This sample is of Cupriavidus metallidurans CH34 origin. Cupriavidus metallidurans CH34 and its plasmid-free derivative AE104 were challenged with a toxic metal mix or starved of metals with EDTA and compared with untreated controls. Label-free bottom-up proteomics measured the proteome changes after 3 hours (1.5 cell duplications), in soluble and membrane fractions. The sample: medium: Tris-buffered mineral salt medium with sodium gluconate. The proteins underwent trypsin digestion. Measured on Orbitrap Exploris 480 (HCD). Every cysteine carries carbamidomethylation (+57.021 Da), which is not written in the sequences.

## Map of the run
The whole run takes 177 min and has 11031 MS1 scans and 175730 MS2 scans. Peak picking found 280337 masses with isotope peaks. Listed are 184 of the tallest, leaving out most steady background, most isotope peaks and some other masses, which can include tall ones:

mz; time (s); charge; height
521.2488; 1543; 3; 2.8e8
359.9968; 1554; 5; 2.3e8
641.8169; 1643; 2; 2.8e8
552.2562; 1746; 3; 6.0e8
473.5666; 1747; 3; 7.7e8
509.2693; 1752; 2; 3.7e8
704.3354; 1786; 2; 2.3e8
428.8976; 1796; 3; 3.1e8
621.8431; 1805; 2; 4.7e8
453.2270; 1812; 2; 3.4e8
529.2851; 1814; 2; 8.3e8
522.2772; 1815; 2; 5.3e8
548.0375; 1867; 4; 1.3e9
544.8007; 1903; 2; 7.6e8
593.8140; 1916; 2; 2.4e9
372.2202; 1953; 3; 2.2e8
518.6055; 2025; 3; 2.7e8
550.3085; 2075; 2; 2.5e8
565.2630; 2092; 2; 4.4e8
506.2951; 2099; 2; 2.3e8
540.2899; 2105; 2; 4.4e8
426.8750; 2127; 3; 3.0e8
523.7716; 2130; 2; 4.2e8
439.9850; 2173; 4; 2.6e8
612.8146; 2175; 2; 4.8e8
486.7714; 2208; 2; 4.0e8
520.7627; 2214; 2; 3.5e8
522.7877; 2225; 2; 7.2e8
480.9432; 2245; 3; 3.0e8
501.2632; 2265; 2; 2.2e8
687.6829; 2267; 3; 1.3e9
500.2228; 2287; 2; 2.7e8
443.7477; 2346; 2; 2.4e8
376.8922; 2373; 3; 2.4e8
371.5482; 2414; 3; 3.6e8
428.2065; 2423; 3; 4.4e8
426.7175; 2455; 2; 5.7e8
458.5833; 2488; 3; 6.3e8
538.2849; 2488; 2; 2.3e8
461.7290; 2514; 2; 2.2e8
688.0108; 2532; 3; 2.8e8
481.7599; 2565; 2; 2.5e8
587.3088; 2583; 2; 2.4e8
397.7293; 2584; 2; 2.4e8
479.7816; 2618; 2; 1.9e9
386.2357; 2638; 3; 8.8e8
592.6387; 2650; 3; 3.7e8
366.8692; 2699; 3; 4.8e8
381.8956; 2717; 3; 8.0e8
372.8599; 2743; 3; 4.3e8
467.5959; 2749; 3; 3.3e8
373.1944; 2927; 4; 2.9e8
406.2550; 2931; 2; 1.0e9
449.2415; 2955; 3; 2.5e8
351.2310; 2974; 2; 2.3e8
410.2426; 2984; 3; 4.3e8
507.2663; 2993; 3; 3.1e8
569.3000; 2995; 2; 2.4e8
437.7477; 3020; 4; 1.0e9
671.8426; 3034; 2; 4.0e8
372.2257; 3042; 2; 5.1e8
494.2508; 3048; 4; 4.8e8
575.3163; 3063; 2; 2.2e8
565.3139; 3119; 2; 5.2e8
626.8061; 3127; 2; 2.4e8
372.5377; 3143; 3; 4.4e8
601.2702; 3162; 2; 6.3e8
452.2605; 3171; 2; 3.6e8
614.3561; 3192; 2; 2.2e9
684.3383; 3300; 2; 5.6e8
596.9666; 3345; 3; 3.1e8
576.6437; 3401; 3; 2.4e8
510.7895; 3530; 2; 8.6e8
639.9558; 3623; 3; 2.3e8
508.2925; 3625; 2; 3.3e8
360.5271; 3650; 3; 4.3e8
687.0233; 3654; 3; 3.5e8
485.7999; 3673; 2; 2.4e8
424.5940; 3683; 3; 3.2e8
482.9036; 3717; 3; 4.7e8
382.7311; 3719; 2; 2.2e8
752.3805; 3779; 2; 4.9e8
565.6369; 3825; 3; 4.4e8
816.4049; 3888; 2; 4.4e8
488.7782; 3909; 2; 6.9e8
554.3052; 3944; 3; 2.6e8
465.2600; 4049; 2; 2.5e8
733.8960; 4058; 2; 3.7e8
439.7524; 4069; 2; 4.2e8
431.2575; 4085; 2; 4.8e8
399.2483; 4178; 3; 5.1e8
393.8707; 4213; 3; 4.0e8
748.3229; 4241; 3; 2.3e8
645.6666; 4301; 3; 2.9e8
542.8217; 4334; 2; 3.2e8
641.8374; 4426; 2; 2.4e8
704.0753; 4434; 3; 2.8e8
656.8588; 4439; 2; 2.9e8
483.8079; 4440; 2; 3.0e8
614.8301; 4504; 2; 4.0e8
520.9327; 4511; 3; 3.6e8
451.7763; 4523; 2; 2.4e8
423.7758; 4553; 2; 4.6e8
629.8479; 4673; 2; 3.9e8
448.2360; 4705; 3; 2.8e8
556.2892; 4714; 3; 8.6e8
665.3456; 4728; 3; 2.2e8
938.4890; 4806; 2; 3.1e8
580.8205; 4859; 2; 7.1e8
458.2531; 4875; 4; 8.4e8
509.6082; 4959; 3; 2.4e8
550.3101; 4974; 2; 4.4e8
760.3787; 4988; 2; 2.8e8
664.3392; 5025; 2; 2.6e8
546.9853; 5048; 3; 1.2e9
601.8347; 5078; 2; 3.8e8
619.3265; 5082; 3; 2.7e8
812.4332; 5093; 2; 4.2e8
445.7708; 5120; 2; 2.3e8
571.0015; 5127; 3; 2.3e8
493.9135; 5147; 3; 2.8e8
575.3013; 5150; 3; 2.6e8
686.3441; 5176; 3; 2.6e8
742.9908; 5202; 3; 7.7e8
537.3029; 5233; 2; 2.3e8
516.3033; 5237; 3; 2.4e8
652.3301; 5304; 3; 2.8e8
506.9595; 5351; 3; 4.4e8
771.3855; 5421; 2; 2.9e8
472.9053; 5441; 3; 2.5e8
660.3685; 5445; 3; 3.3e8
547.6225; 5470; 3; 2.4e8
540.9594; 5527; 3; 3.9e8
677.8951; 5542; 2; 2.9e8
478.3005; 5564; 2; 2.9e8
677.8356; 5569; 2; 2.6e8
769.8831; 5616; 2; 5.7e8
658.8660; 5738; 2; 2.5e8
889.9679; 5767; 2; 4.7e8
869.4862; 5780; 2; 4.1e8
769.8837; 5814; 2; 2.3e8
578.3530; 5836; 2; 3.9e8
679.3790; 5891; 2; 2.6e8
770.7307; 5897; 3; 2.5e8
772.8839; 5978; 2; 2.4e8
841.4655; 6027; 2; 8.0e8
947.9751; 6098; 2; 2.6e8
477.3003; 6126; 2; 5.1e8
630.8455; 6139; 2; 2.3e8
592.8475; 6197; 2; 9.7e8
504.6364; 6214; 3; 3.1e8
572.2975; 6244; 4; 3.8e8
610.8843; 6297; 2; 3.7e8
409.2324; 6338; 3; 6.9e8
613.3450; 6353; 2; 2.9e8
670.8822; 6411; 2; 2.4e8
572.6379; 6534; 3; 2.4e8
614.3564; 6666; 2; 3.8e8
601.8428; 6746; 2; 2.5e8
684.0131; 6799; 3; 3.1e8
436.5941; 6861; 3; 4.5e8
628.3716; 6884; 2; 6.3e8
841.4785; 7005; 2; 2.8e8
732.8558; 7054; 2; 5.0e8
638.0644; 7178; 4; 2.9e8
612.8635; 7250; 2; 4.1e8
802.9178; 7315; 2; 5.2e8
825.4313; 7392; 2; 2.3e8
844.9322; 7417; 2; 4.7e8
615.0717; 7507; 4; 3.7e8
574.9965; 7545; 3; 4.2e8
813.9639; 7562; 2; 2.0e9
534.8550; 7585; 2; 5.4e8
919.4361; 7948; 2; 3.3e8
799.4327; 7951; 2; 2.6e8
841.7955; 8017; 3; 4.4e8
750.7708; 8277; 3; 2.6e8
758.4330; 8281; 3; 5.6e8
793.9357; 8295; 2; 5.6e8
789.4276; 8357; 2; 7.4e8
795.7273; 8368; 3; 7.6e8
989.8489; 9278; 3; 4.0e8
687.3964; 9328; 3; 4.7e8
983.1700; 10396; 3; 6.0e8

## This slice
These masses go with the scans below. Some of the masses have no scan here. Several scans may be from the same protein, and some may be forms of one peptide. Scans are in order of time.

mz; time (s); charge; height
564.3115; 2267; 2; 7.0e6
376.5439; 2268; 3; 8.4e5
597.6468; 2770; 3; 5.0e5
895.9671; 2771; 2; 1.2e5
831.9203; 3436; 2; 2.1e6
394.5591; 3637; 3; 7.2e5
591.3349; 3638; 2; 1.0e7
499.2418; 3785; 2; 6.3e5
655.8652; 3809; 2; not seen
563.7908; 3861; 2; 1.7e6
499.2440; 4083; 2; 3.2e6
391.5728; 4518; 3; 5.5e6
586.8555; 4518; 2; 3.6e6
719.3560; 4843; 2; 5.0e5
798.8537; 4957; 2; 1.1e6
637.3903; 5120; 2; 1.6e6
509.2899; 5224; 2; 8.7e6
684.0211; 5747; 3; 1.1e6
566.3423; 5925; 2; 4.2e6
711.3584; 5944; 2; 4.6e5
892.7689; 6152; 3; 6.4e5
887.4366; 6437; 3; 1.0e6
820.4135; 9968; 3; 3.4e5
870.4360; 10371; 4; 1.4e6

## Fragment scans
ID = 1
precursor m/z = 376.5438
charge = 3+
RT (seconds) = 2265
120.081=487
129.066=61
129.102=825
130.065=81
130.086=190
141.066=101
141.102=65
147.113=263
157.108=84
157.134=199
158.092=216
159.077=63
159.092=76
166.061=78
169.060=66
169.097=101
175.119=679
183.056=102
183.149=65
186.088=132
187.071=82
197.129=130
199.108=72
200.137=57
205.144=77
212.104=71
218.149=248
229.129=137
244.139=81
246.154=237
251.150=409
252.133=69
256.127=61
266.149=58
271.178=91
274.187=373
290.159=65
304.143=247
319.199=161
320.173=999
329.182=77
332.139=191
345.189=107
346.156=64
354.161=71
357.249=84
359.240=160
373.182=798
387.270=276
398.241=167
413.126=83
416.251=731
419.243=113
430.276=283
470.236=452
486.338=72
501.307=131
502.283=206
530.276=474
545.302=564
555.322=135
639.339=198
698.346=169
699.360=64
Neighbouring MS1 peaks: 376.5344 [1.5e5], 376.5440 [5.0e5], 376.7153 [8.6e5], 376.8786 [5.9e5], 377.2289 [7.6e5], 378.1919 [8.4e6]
Shortlist:
1) RSEPLDAIAR, 99%
Source protein: Exoribonuclease II (RNB)-family protein (Rmet_3056, Q1LIU8)
Peak assignments:
- 373.18: b3
- 175.12: y1
- 545.30: y5
- 470.24: b4
- 430.28: y4
- 246.15: y2
- 158.09: y1-17
- 698.35: b6
- 359.24: y3
- 229.13: y2-17
- 345.19: a3
- 157.11: y1-18
- 244.14: b2

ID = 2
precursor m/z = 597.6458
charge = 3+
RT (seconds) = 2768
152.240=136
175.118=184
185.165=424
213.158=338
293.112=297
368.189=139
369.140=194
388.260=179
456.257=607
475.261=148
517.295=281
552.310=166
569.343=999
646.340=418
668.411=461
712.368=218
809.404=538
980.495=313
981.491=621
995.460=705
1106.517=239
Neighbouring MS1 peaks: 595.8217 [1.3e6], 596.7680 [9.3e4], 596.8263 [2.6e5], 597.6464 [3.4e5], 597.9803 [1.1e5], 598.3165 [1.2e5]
Shortlist:
1) KQQALVQGEYEEQLK, 99%
Source protein: Exoribonuclease II (RNB)-family protein (Rmet_3056, Q1LIU8)
Peak assignments:
- 569.34: b5
- 995.46: y8
- 456.26: b4
- 809.40: y6
- 668.41: b6
- 185.17: int(LV-28)
- 646.34: y5
- 213.16: int(LV)
- 293.11: int(EY)
- 517.30: y4
- 1106.52: y9-17
- 388.26: y3
- 552.31: b5-17
- 368.19: b3-17

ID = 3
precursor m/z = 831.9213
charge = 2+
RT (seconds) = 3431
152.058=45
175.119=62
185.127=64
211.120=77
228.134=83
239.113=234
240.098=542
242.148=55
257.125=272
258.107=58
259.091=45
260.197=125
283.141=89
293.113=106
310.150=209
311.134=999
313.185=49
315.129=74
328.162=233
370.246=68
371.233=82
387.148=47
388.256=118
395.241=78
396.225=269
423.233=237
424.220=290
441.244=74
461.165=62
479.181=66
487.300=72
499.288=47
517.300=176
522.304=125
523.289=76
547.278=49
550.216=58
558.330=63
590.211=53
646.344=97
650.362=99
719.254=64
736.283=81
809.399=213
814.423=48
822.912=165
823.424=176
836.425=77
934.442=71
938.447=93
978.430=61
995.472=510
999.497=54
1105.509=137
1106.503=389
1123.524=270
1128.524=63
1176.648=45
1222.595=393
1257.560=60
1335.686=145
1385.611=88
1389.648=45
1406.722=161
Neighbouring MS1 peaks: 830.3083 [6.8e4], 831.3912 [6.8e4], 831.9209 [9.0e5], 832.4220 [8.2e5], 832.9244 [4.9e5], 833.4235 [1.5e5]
Compared with scan 2, the neutral mass is about 128.09 Da lighter. The peaks in common include that scan's y3, y4, y5, y6 and y8. Shifted by that mass: that scan's b4 to 328.16 (b3 here), b5 to 441.24 (b4 here).
Shortlist:
1) QQALVQGEYEEQLK, 99%
Source protein: Exoribonuclease II (RNB)-family protein (Rmet_3056, Q1LIU8)
Peak assignments:
- 311.13: b3-17
- 240.10: b2-17
- 995.47: y8
- 1222.60: y10
- 1106.50: y9-17
- 424.22: b4-17
- 257.13: b2
- 1123.52: y9
- 423.23: b4-18
- 239.11: b2-18
- 328.16: b3
- 809.40: y6
- 310.15: b3-18
- 517.30: y4
- 822.91: p-18^2
- 1406.72: y12
- 1335.69: y11
- 1105.51: y9-18
- 522.30: b5-18
- 260.20: y2
- 388.26: y3
- 293.11: int(EY)
- 650.36: b6-18
- 646.34: y5
- 938.45: y7
- 228.13: int(VQ)
- 371.23: y3-17
- 836.43: b8-18
- 523.29: b5-17
- 441.24: b4
- 315.13: int(QGE)
- 370.25: y3-18
- 479.18: int(GEYE)
- 185.13: int(AL)
- 1128.52: b10-18
- 978.43: y8-17
- 1257.56: b11-18
- 258.11: int(EQ)
- 550.22: int(YEEQ)
- 242.15: int(QL)
- 999.50: b9-18
- 313.19: int(QAL)
- 387.15: int(EEQ)
- 499.29: y4-18
- 259.09: int(EE)

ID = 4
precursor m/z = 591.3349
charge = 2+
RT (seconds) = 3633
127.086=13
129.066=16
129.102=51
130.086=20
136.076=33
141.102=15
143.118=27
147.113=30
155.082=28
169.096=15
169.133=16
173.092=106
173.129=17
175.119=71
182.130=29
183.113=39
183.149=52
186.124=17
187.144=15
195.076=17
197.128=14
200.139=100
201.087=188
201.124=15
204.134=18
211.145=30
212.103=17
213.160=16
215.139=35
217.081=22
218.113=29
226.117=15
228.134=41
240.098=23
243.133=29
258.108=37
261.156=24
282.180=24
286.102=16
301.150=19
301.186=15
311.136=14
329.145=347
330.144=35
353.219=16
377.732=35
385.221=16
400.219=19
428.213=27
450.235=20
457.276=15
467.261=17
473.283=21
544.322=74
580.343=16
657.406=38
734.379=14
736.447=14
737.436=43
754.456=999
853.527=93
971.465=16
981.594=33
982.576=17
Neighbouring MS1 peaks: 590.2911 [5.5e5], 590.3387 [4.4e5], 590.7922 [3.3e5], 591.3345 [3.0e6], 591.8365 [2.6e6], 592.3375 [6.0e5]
Shortlist:
1) AEQVPIAANLR, 99%
Source protein: Exoribonuclease II (RNB)-family protein (Rmet_3056, Q1LIU8)
Peak assignments:
- 754.46: y7
- 329.15: b3
- 201.09: b2
- 173.09: a2
- 200.14: int(QV-28)
- 853.53: y8
- 544.32: y5
- 175.12: y1
- 183.15: int(PI-28)
- 737.44: y7-17
- 228.13: int(QV)
- 657.41: y6
- 258.11: int(EQ)
- 377.73: y7^2
- 211.15: int(PI)
- 428.21: b4
- 282.18: int(PIA)
- 240.10: int(EQ-18)
- 473.28: y4
- 301.15: a3
- 400.22: a4
- 467.26: int(PIAAN)
- 169.13: int(VP-28)
- 353.22: int(PIAA)
- 385.22: y3-17
- 580.34: int(PIAANL)
- 197.13: int(VP)
- 311.14: b3-18

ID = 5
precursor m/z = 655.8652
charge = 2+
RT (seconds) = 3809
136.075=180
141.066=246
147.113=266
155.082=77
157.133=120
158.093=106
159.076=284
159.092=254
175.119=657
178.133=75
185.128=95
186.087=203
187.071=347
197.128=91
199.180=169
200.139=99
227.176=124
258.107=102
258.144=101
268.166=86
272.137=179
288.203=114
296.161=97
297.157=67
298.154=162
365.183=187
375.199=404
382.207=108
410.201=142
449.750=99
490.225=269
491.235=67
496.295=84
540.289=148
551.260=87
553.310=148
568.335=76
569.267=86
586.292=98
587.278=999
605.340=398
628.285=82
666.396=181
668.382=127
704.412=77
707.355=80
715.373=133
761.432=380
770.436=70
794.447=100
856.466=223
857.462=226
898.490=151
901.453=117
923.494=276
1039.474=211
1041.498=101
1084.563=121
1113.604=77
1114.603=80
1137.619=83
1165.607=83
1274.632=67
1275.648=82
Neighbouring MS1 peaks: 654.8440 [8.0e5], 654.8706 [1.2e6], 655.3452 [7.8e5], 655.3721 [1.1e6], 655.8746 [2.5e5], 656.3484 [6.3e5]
Shortlist:
1) LLADHGVPGIYR, 99%
Source protein: Exoribonuclease II (RNB)-family protein (Rmet_3056, Q1LIU8)
Peak assignments:
- 175.12: y1
- 605.34: y5
- 761.43: y7
- 136.08: imm(Y)
- 199.18: a2
- 898.49: y8
- 227.18: b2
- 1084.56: y10
- 158.09: y1-17
- 449.75: y8^2
- 268.17: int(PGI)
- 704.41: y6
Probably mixed in: GEADGM(ox)ICGTVSTTAAHLR [z=3] - b2 187.07, b3 258.11, y2 288.20, y6 668.38, y8 856.47, y11 1113.60

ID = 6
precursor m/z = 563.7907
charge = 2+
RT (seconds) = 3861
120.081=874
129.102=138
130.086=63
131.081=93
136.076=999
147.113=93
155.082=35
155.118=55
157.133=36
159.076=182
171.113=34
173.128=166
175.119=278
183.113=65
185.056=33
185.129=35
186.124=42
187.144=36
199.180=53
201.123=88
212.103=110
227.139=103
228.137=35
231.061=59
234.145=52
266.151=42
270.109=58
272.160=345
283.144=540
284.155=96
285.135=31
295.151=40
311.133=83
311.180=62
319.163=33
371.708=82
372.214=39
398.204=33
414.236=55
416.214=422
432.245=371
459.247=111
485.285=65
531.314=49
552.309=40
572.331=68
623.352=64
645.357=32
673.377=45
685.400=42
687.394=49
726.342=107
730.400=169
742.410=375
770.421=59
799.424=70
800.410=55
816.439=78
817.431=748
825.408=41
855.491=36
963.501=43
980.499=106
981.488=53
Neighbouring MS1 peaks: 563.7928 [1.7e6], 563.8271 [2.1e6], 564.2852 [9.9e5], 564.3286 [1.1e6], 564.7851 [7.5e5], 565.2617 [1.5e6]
Shortlist:
1) LSTVYFPGDK, 99%
Source protein: Exoribonuclease II (RNB)-family protein (Rmet_3056, Q1LIU8)
Peak assignments:
- 136.08: imm(Y)
- 120.08: imm(F)
- 416.21: y4
- 173.13: a2
- 129.10: y1-18
- 726.34: y6
- 284.16: b3-18
- 147.11: y1
- 201.12: b2
- 183.11: b2-18
- 130.09: y1-17
- 270.11: int(PGD)
- 825.41: y7
- 319.16: y3
- 398.20: y4-18
Probably mixed in: SALLPNVPTSK [z=2] - b2 159.08, y2 234.15, b3 272.16, y4 432.25, y5 531.31, y6 645.36, y7 742.41, y8 855.49

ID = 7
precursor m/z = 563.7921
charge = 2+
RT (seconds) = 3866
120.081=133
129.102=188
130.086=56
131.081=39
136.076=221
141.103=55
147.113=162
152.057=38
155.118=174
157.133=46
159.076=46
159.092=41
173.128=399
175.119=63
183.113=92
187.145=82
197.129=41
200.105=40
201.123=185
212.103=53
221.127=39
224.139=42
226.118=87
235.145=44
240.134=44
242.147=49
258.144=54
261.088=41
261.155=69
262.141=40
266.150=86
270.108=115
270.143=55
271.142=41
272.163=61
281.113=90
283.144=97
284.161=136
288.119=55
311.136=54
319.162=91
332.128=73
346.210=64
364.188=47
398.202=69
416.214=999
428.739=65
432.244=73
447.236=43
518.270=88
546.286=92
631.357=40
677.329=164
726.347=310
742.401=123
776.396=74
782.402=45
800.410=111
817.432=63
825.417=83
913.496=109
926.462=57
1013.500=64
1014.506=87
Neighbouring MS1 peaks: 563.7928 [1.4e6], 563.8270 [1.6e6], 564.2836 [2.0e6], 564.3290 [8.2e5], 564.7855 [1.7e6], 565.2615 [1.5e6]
The same precursor as scan 6 and at about the same time. Recurring here: scan 6's b2, y1, y3, y4, y6 and y7.
Shortlist:
1) LSTVYFPGDK, 99%
Source protein: Exoribonuclease II (RNB)-family protein (Rmet_3056, Q1LIU8)
Peak assignments:
- 416.21: y4
- 173.13: a2
- 726.35: y6
- 136.08: imm(Y)
- 129.10: y1-18
- 201.12: b2
- 147.11: y1
- 284.16: b3-18
- 120.08: imm(F)
- 270.11: int(PGD)
- 546.29: b5-18
- 183.11: b2-18
- 319.16: y3
- 825.42: y7
- 398.20: y4-18
- 1013.50: y9
- 926.46: y8
- 130.09: y1-17
- 364.19: int(TVY)
- 262.14: y2
Probably mixed in: ITGPQIAWNK [z=2] - y2 261.16, b3 272.16, y3 447.24, y4 518.27, y5 631.36, y8 913.50

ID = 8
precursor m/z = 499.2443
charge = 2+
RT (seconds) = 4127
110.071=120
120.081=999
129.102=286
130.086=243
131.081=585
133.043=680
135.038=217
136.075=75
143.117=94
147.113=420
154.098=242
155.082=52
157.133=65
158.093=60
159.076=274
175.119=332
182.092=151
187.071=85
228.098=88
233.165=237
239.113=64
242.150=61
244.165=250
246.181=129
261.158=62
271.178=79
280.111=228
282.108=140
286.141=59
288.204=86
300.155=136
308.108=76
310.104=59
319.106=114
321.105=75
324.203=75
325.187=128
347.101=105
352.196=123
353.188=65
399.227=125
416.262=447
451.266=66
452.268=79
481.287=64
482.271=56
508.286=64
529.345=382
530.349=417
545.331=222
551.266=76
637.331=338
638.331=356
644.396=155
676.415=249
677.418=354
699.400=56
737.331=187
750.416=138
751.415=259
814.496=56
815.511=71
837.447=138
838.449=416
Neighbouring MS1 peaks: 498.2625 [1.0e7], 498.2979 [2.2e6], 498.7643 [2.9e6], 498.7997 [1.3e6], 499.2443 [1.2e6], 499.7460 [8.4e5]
Shortlist:
1) FLADCFPK, 95%
Source protein: Exoribonuclease II (RNB)-family protein (Rmet_3056, Q1LIU8)
Peak assignments:
- 120.08: imm(F)
- 133.04: imm(C(cam))
- 147.11: y1
- 129.10: y1-18
- 244.17: y2
- 130.09: y1-17
- 233.17: a2
- 737.33: y6
- 300.16: int(LAD)
- 347.10: int(ADC)
- 551.27: y4
- 261.16: b2

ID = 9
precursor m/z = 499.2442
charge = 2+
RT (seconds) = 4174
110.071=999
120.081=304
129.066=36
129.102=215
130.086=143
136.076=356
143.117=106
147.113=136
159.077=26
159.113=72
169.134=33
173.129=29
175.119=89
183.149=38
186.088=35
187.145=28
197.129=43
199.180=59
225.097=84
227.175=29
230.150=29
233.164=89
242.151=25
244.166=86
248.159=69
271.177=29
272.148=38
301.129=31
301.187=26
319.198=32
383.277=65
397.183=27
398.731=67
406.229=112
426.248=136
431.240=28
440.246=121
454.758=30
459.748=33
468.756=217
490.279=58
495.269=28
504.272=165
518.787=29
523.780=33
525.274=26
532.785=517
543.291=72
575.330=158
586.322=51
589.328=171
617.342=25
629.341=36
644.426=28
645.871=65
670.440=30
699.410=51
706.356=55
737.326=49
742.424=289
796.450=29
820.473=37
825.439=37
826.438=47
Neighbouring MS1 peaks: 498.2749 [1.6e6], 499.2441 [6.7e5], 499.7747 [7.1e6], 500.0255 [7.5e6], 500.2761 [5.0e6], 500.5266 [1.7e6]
The same precursor as scan 8. The peaks in common include scan 8's y1, y2 and y6.
Shortlist:
1) FLADCFPK, 90%
Source protein: Exoribonuclease II (RNB)-family protein (Rmet_3056, Q1LIU8)
Peak assignments:
- 120.08: imm(F)
- 129.10: y1-18
- 130.09: y1-17
- 147.11: y1
- 233.16: a2
- 244.17: y2
- 737.33: y6

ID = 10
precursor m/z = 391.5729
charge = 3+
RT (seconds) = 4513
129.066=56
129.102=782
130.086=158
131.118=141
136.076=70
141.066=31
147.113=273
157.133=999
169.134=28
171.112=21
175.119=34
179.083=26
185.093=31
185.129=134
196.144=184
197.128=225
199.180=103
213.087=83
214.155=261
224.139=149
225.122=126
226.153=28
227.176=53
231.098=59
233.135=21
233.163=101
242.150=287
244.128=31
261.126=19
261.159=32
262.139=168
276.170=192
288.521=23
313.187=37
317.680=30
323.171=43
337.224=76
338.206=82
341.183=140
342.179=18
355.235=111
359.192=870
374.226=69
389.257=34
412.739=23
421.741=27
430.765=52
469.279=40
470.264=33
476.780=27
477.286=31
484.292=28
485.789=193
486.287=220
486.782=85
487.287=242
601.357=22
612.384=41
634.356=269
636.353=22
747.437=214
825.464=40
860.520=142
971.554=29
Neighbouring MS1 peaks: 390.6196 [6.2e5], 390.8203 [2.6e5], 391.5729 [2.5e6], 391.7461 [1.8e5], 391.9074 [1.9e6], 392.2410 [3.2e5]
Shortlist:
1) ALQLLFKPDK, 99%
Source protein: Exoribonuclease II (RNB)-family protein (Rmet_3056, Q1LIU8)
Peak assignments:
- 157.13: a2
- 359.19: y3
- 129.10: y1-18
- 242.15: int(LQ)
- 147.11: y1
- 634.36: y5
- 214.16: int(LQ-28)
- 487.29: y4
- 486.29: y8-17^2
- 747.44: y6
- 485.79: y8-18^2
- 276.17: int(FK)
- 262.14: y2
- 130.09: y1-17
- 860.52: y7
- 341.18: y3-18
- 185.13: b2
- 355.24: int(LQL)
- 199.18: int(LL-28)
- 233.16: int(LF-28)
- 213.09: int(PD)
- 374.23: y6^2
- 227.18: int(LL)
- 430.77: y7^2
- 469.28: y4-18
- 313.19: b3
- 389.26: int(LFK)
- 470.26: y4-17
- 261.16: int(LF)
- 244.13: y2-18
- 185.09: int(PD-28)
- 317.68: y5^2
- 971.55: y8-17
- 226.15: int(KP)

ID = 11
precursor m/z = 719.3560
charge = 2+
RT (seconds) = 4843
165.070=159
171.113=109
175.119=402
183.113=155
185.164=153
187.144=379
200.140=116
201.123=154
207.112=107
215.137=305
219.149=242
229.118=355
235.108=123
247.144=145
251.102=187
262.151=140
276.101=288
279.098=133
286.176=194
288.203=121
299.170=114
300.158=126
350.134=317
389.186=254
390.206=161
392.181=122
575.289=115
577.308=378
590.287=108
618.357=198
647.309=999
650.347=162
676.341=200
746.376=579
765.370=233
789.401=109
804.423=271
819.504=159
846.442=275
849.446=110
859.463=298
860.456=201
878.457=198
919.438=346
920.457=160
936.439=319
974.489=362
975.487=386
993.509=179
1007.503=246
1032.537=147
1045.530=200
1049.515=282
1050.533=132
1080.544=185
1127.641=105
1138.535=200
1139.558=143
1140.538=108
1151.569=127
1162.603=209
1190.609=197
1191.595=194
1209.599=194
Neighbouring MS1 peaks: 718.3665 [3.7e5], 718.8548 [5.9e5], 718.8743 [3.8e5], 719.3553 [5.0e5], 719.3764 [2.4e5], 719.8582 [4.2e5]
Shortlist:
1) LDYADLVGAESQR at M+1, 90%
Source protein: Response regulaotr, CheY family belongs to the phcBSRQ operon that regulates phcA (phcQ, Q1LJ54)
Peak assignments:
- 647.31: y6
- 746.38: y7
- 175.12: y1
- 975.49: y9 isotope
- 974.49: y9
- 229.12: b2
- 350.13: int(DYA)
- 859.46: y8
- 1045.53: y10
- 390.21: y3
- 201.12: a2
- 300.16: int(ADL)
- 392.18: b3
- 590.29: y5

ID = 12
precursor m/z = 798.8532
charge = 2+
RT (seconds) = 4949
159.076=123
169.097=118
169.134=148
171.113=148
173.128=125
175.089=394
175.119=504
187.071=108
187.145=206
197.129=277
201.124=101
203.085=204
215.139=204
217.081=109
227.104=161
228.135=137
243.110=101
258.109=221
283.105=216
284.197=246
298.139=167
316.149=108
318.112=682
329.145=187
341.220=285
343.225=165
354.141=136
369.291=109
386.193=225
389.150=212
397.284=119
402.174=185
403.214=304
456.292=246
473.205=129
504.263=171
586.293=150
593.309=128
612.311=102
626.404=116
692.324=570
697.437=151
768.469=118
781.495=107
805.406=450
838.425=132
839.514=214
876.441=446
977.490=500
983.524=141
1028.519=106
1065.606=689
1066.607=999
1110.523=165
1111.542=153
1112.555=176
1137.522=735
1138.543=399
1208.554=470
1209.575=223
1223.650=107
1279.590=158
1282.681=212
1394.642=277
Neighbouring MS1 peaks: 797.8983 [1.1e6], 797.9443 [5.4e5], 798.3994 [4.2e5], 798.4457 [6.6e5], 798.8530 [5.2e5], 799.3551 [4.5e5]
Shortlist:
1) AMDAACTALGMTPMR, 99%
Source protein: Exoribonuclease II (RNB)-family protein (Rmet_3056, Q1LIU8)
Peak assignments:
- 1137.52: y10
- 318.11: b3
- 692.32: y6
- 175.12: y1
- 977.49: y9
- 1208.55: y11
- 805.41: y7
- 876.44: y8
- 175.09: a2
- 403.21: y3
- 258.11: int(DAA)
- 389.15: b4
- 203.09: b2
- 504.26: y4
- 1279.59: y12
- 171.11: int(LG)
- 159.08: int(DA-28)
- 187.07: int(DA)
Probably mixed in: ITVNTPEAAAAVPAIR [z=2] - b2 215.14, y4 456.29, y7 697.44, y8 768.47, y9 839.51, y11 1065.61

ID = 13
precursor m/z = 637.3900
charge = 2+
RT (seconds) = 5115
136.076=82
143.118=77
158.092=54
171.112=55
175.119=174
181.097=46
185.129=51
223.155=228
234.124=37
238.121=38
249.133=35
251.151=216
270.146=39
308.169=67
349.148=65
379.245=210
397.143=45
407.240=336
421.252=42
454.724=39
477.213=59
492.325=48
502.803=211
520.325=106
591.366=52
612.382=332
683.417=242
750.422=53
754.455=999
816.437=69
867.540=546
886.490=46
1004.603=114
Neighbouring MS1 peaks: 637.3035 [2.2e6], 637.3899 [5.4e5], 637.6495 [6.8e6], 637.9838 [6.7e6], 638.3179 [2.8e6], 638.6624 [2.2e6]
Shortlist:
1) VGIHIAAPGLGIR, 99%
Source protein: Exoribonuclease II (RNB)-family protein (Rmet_3056, Q1LIU8)
Peak assignments:
- 754.46: y8
- 867.54: y9
- 407.24: b4
- 612.38: y6
- 683.42: y7
- 223.16: int(IH-28)
- 251.15: int(IH)
- 502.80: y10^2
- 379.25: a4
- 175.12: y1
- 1004.60: y10
- 520.33: b5
- 143.12: int(GI-28)
- 308.17: int(GIH)
- 171.11: int(GI)
- 158.09: y1-17
- 591.37: b6
- 185.13: int(IA)
- 421.25: int(GIHI)

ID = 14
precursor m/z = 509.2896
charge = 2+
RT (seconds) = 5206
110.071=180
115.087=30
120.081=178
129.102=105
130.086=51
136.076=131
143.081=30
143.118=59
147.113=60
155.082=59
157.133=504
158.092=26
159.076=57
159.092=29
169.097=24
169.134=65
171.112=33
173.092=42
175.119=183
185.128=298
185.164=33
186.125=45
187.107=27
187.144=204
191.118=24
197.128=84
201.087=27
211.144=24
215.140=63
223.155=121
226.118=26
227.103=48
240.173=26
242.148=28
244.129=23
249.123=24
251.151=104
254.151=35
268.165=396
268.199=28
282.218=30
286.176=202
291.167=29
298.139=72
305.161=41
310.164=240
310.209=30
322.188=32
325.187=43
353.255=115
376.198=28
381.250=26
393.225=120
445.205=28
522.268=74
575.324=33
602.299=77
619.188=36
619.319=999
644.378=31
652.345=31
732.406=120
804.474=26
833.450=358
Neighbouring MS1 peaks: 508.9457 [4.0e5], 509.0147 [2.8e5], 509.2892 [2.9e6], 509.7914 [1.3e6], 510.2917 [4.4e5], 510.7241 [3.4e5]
Shortlist:
1) ALTLPEAFR, 99%
Source protein: Exoribonuclease II (RNB)-family protein (Rmet_3056, Q1LIU8)
Peak assignments:
- 619.32: y5
- 157.13: a2
- 268.17: b3-18
- 833.45: y7
- 185.13: b2
- 310.16: y5^2
- 187.14: int(LT-28)
- 286.18: b3
- 175.12: y1
- 120.08: imm(F)
- 393.23: y3
- 732.41: y6
- 197.13: int(LT-18)
- 602.30: y5-17
- 522.27: y4
- 298.14: int(PEA)
- 215.14: int(LT)
- 227.10: int(PE)
- 173.09: int(EA-28)
- 305.16: y2-17
- 322.19: y2
- 376.20: y3-17
- 445.21: int(PEAF)
- 201.09: int(EA)
- 381.25: b4-18
- 158.09: y1-17
- 211.14: int(LP)

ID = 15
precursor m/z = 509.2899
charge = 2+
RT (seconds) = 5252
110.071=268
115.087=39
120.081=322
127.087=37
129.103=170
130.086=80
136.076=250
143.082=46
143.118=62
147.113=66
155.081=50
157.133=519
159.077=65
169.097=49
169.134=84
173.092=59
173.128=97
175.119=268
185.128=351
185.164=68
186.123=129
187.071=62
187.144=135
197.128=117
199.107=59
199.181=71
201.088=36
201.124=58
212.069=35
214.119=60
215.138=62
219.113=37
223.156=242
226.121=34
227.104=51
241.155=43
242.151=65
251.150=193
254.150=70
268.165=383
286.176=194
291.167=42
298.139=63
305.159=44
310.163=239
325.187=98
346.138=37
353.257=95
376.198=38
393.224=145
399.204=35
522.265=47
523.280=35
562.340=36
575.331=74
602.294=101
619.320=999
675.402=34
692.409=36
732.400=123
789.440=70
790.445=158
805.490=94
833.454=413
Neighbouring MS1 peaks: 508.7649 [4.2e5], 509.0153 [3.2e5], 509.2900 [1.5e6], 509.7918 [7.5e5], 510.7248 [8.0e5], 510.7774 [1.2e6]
Same precursor as scan 14. Shared peaks include scan 14's b3, y1, y3, y4, y5, y5^2, y6 and y7.
Shortlist:
1) ALTLPEAFR, 99%
Source protein: Exoribonuclease II (RNB)-family protein (Rmet_3056, Q1LIU8)
Peak assignments:
- 619.32: y5
- 157.13: a2
- 833.45: y7
- 268.17: b3-18
- 185.13: b2
- 120.08: imm(F)
- 175.12: y1
- 310.16: y5^2
- 286.18: b3
- 393.22: y3
- 187.14: int(LT-28)
- 732.40: y6
- 197.13: int(LT-18)
- 602.29: y5-17
- 298.14: int(PEA)
- 215.14: int(LT)
- 199.11: int(PE-28)
- 173.09: int(EA-28)
- 227.10: int(PE)
- 522.27: y4
- 305.16: y2-17
- 376.20: y3-17
- 219.11: int(AF)
- 201.09: int(EA)

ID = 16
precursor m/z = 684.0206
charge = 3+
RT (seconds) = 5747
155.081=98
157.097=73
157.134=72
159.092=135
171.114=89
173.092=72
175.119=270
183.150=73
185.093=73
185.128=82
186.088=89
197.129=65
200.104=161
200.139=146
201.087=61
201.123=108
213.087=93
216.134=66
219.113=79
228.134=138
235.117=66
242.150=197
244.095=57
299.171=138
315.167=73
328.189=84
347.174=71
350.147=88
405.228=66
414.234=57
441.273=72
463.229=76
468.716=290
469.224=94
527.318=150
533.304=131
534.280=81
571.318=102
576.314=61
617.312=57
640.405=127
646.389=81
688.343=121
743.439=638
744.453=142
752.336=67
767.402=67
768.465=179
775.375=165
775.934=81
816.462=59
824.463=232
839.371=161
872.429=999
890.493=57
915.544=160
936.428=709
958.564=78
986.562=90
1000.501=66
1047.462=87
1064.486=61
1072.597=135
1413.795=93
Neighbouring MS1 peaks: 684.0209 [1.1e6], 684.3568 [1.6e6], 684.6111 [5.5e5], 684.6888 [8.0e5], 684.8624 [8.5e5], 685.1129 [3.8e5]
Shortlist:
1) AKDVLLQFAQPSAM(ox)EMVR, 98%
Source protein: Exoribonuclease II (RNB)-family protein (Rmet_3056, Q1LIU8)
Peak assignments:
- 872.43: y8-64
- 936.43: y8
- 468.72: y8^2
- 175.12: y1
- 768.47: b7
- 775.38: y7-64
- 839.37: y7
- 915.54: b8
- 527.32: b5
- 200.14: b2
- 640.41: b6
- 688.34: y6-64
- 986.56: b9
- 1047.46: y9-17
- 328.19: int(DVL)
- 534.28: y4
- 315.17: b3
- 441.27: int(DVLL)
- 347.17: int(QFA)
- 752.34: y6
- 405.23: y3
- 1064.49: y9
- 414.23: b4
Probably mixed in: LGQAETENLMPHDLINSKPISSAIR [z=4] - b2 171.11, b3 299.17, y5 533.30, y6 646.39, y7 743.44, y9 958.56

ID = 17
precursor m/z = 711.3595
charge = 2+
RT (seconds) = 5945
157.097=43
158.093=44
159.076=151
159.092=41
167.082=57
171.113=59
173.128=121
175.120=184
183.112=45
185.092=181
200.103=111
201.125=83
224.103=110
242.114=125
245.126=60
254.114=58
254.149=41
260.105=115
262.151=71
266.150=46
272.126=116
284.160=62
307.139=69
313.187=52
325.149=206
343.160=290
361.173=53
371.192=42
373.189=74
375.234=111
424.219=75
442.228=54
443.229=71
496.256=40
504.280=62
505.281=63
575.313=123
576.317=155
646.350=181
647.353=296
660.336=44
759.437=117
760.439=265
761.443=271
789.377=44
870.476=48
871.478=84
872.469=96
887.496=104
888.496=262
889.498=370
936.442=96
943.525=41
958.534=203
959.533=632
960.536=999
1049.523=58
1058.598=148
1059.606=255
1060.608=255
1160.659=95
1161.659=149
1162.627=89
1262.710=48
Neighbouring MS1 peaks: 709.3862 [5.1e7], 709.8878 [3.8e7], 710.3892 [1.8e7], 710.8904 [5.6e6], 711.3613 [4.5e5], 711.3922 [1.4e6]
Shortlist:
1) MQLLFEEGGEIR, 90%
Source protein: Exoribonuclease II (RNB)-family protein (Rmet_3056, Q1LIU8)
Peak assignments:
- 175.12: y1
- 260.11: b2
- 936.44: y8
- 1162.63: y10
- 373.19: b3
- 1049.52: y9
- 660.34: y6
- 789.38: y7
- 158.09: y1-17

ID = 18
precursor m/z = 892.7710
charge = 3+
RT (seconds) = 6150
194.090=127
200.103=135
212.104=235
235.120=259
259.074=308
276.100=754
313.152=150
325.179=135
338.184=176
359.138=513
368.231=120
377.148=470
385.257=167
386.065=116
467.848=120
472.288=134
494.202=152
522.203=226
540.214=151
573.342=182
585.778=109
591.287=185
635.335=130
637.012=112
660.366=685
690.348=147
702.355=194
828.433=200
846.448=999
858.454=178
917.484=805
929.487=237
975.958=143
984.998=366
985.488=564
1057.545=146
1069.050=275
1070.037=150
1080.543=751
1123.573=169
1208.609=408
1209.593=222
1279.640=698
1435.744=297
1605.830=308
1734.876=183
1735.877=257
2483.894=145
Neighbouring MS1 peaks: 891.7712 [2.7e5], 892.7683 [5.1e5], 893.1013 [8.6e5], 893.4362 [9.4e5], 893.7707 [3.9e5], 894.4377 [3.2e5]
Shortlist:
1) M(ox)QTYPAPHEGLGVAQYAWSTSPLR, 99%
Source protein: Exoribonuclease II (RNB)-family protein (Rmet_3056, Q1LIU8)
Peak assignments:
- 846.45: y7
- 917.48: y8
- 276.10: b2
- 1080.54: y9
- 1279.64: y11
- 660.37: y6
- 359.14: b3-18
- 377.15: b3
- 1208.61: y10
- 985.00: y18^2
- 259.07: b2-17
- 1605.83: y15
- 1435.74: y13
- 1069.05: y20^2
- 235.12: int(PH)
- 1735.88: y16 isotope
- 212.10: b2-64
- 522.20: b4-18
- 828.43: y7-18
- 591.29: int(PHEGLG)
- 1734.88: y16
- 573.34: y5
- 385.26: y3
- 540.21: b4
- 313.15: b3-64
- 200.10: int(AQ)
- 472.29: y4
- 368.23: y3-17

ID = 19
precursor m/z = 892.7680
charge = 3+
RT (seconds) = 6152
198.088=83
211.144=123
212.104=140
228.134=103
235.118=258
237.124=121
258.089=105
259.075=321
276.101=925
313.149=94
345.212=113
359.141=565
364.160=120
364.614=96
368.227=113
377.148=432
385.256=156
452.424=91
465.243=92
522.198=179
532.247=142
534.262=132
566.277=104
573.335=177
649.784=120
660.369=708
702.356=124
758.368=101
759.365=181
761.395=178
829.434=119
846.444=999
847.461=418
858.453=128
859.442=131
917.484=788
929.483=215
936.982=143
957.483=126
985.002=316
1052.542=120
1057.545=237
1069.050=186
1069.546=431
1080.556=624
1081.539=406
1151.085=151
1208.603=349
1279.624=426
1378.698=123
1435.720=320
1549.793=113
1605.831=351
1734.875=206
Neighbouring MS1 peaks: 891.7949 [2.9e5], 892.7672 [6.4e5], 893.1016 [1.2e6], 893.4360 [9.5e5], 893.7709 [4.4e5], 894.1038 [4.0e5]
Same precursor as scan 18 and at about the same time. Shared peaks include that scan's y9, y10, y11, y13, y15, y16, y18^2 and y20^2.
Shortlist:
1) M(ox)QTYPAPHEGLGVAQYAWSTSPLR, 99%
Source protein: Exoribonuclease II (RNB)-family protein (Rmet_3056, Q1LIU8)
Peak assignments:
- 846.44: y7
- 276.10: b2
- 917.48: y8
- 660.37: y6
- 1080.56: y9
- 359.14: b3-18
- 377.15: b3
- 1069.55: y20^2 isotope
- 1279.62: y11
- 1605.83: y15
- 1208.60: y10
- 259.08: b2-17
- 1435.72: y13
- 985.00: y18^2
- 235.12: int(PH)
- 1734.88: y16
- 1069.05: y20^2
- 522.20: b4-18
- 573.34: y5
- 385.26: y3
- 532.25: int(PAPHE)
- 212.10: b2-64
- 859.44: y16-17^2
- 211.14: int(PL)
- 1378.70: y12
- 649.78: b12^2
- 364.16: int(PHE)
- 829.43: y7-17
- 368.23: y3-17
- 258.09: b2-18
- 228.13: y4-17^2
- 313.15: b3-64

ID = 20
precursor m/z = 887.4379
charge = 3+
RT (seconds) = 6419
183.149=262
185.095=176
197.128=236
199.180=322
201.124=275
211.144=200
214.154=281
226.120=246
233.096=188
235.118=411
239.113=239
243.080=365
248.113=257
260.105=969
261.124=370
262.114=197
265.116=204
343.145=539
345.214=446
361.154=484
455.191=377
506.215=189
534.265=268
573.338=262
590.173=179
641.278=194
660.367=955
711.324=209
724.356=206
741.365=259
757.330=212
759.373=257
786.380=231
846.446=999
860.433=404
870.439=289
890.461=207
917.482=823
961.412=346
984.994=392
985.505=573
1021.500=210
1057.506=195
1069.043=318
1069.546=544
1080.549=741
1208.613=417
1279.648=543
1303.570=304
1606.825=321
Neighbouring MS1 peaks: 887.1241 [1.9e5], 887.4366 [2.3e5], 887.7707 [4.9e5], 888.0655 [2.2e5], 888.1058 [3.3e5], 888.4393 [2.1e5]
Against scan 19, the neutral mass is about 15.99 Da lighter. Recurring here: scan 19's y6, y7, y8, y9, y10, y11, y18^2 and y20^2. Moved by the same mass: that scan's b2 to 260.11, b3 to 361.15.
Shortlist:
1) MQTYPAPHEGLGVAQYAWSTSPLR, 90%
Source protein: Exoribonuclease II (RNB)-family protein (Rmet_3056, Q1LIU8)
Peak assignments:
- 846.45: y7
- 260.11: b2
- 660.37: y6
- 917.48: y8
- 1080.55: y9
- 1069.55: y20^2 isotope
- 1279.65: y11
- 343.15: b3-18
- 361.15: b3
- 1208.61: y10
- 235.12: int(PH)
- 984.99: y18^2
- 261.12: int(YP)
- 243.08: b2-17
- 1069.04: y20^2
- 534.27: int(PHEGL)
- 183.15: int(PL-28)
- 573.34: y5
- 265.12: int(TY)
- 211.14: int(PL)
- 506.22: b4-18

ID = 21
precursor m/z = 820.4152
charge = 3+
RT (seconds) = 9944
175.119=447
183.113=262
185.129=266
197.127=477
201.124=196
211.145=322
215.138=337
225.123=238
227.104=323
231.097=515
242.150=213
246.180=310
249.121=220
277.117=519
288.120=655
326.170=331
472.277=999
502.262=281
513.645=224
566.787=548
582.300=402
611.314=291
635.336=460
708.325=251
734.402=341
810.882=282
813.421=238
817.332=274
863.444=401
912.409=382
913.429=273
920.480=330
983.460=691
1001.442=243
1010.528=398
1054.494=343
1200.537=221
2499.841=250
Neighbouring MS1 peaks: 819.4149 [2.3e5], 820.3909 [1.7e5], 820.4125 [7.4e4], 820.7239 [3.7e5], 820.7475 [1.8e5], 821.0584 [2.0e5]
Shortlist:
1) HNLLDDIVTEAALAAGTGDYPFR, 90%
Source protein: Exoribonuclease II (RNB)-family protein (Rmet_3056, Q1LIU8)
Peak assignments:
- 983.46: y9
- 566.79: b10-18^2
- 175.12: y1
- 582.30: y4
- 912.41: y8
- 1054.49: y10
- 920.48: b8
- 611.31: b11^2
- 502.26: b9-18^2
- 708.33: b6
Probably mixed in: TEGVADDELAFEATFEVYPEVK [z=3] - b2 231.10, y2 246.18, b3 288.12, y4 472.28, y5 635.34, y6 734.40, y7 863.44, b10 1001.44

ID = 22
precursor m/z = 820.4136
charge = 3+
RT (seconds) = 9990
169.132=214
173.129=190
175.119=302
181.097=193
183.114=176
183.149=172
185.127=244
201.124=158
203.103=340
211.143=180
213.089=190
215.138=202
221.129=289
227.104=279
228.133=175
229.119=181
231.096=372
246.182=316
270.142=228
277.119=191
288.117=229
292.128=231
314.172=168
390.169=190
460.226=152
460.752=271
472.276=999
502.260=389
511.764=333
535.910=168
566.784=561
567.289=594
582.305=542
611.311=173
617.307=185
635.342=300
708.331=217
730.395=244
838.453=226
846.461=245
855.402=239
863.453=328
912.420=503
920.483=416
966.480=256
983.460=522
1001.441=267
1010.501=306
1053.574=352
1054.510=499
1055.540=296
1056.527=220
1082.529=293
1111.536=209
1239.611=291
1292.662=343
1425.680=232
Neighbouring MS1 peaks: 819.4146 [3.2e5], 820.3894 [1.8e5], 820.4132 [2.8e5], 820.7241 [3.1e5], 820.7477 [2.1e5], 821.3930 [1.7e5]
The same precursor as scan 21. Recurring here: that scan's b6, b8, b11^2, y1, y4, y8, y9 and y10.
Shortlist:
1) HNLLDDIVTEAALAAGTGDYPFR, 90%
Source protein: Exoribonuclease II (RNB)-family protein (Rmet_3056, Q1LIU8)
Peak assignments:
- 567.29: b10-18^2 isotope
- 566.78: b10-18^2
- 582.31: y4
- 983.46: y9
- 912.42: y8
- 1054.51: y10
- 920.48: b8
- 502.26: b9-18^2
- 1292.66: b12
- 175.12: y1
- 460.75: b8^2
- 855.40: y7
- 708.33: b6
- 611.31: b11^2
Probably mixed in: TEGVADDELAFEATFEVYPEVK [z=3] - b2 231.10, y2 246.18, b3 288.12, y4 472.28, y5 635.34, y7 863.45, b10 1001.44

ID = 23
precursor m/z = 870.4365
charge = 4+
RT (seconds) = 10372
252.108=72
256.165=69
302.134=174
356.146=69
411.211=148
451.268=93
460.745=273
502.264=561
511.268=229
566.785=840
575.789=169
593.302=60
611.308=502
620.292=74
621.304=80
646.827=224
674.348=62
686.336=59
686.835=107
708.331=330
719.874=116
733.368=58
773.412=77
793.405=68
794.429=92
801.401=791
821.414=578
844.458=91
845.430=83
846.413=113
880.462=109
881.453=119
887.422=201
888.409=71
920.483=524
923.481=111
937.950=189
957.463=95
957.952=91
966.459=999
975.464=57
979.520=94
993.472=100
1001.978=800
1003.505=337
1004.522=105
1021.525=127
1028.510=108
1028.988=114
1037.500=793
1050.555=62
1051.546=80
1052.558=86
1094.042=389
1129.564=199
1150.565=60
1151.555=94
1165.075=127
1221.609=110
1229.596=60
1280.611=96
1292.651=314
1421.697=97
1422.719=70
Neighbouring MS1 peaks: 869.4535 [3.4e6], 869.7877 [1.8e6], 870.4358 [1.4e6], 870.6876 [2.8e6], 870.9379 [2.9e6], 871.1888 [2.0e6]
Against scan 21, this peptide measures about 1019.49 Da heavier. Shared peaks include scan 21's b6, b8 and b11^2.
Shortlist:
1) HNLLDDIVTEAALAAGTGDYPFRDELTELYR, 99%
Source protein: Exoribonuclease II (RNB)-family protein (Rmet_3056, Q1LIU8)
Peak assignments:
- 966.46: y16^2
- 566.79: b10-18^2
- 1001.98: y17^2
- 1037.50: y18^2
- 801.40: y12^2
- 821.41: b7
- 502.26: b9-18^2
- 920.48: b8
- 611.31: b11^2
- 1094.04: y19^2
- 708.33: b6
- 1292.65: b12
- 460.75: b8^2
- 511.27: b9^2
- 646.83: b12^2
- 887.42: y14^2
- 1129.56: y20^2
- 937.95: y15^2
- 302.13: int(TEA)
- 575.79: b10^2
- 411.21: b7^2
- 1165.08: y21^2
- 1021.53: b9
- 719.87: y11^2
- 1028.99: y18-17^2
- 923.48: y7
- 1221.61: b11
- 993.47: y17-17^2
- 1421.70: y11-17
- 451.27: y3
- 957.95: y16-17^2
- 252.11: b2
- 256.17: int(AAL)
- 1150.57: b10
- 593.30: b5
- 1229.60: y22^2

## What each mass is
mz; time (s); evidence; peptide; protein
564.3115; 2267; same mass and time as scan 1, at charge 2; RSEPLDAIAR; Exoribonuclease II (RNB)-family protein (Q1LIU8)
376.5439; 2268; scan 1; RSEPLDAIAR; Exoribonuclease II (RNB)-family protein (Q1LIU8)
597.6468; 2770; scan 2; KQQALVQGEYEEQLK; Exoribonuclease II (RNB)-family protein (Q1LIU8)
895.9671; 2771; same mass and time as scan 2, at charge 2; KQQALVQGEYEEQLK; Exoribonuclease II (RNB)-family protein (Q1LIU8)
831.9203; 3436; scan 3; QQALVQGEYEEQLK; Exoribonuclease II (RNB)-family protein (Q1LIU8)
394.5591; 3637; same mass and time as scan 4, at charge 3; AEQVPIAANLR; Exoribonuclease II (RNB)-family protein (Q1LIU8)
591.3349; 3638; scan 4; AEQVPIAANLR; Exoribonuclease II (RNB)-family protein (Q1LIU8)
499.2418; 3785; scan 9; FLADCFPK; Exoribonuclease II (RNB)-family protein (Q1LIU8)
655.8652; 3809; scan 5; LLADHGVPGIYR; Exoribonuclease II (RNB)-family protein (Q1LIU8)
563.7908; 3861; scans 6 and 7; LSTVYFPGDK; Exoribonuclease II (RNB)-family protein (Q1LIU8)
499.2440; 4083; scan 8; FLADCFPK; Exoribonuclease II (RNB)-family protein (Q1LIU8)
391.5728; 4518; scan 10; ALQLLFKPDK; Exoribonuclease II (RNB)-family protein (Q1LIU8)
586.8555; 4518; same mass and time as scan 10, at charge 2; ALQLLFKPDK; Exoribonuclease II (RNB)-family protein (Q1LIU8)
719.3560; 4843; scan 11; LDYADLVGAESQR at M+1; phcQ
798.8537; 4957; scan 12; AMDAACTALGMTPMR; Exoribonuclease II (RNB)-family protein (Q1LIU8)
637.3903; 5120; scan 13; VGIHIAAPGLGIR; Exoribonuclease II (RNB)-family protein (Q1LIU8)
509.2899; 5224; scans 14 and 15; ALTLPEAFR; Exoribonuclease II (RNB)-family protein (Q1LIU8)
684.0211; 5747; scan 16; AKDVLLQFAQPSAM(ox)EMVR; Exoribonuclease II (RNB)-family protein (Q1LIU8)
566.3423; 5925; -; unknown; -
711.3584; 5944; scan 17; MQLLFEEGGEIR; Exoribonuclease II (RNB)-family protein (Q1LIU8)
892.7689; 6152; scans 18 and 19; M(ox)QTYPAPHEGLGVAQYAWSTSPLR; Exoribonuclease II (RNB)-family protein (Q1LIU8)
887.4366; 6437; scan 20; MQTYPAPHEGLGVAQYAWSTSPLR; Exoribonuclease II (RNB)-family protein (Q1LIU8)
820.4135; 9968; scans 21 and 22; HNLLDDIVTEAALAAGTGDYPFR; Exoribonuclease II (RNB)-family protein (Q1LIU8)
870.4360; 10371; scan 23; HNLLDDIVTEAALAAGTGDYPFRDELTELYR; Exoribonuclease II (RNB)-family protein (Q1LIU8)

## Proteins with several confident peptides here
- Scans 1, 2, 3, 4, 5, 6, 7, 8, 9, 10, 12, 13, 14, 15, 16, 17, 18, 19, 20, 21, 22 and 23: 16 peptides of Exoribonuclease II (RNB)-family protein (Rmet_3056, Q1LIU8). These scans cover residues 1-12, 38-55, 138-161, 164-173, 180-194, 213-220, 270-292, 295-304, 350-391, 462-473 and 485-508 of its 712 residues.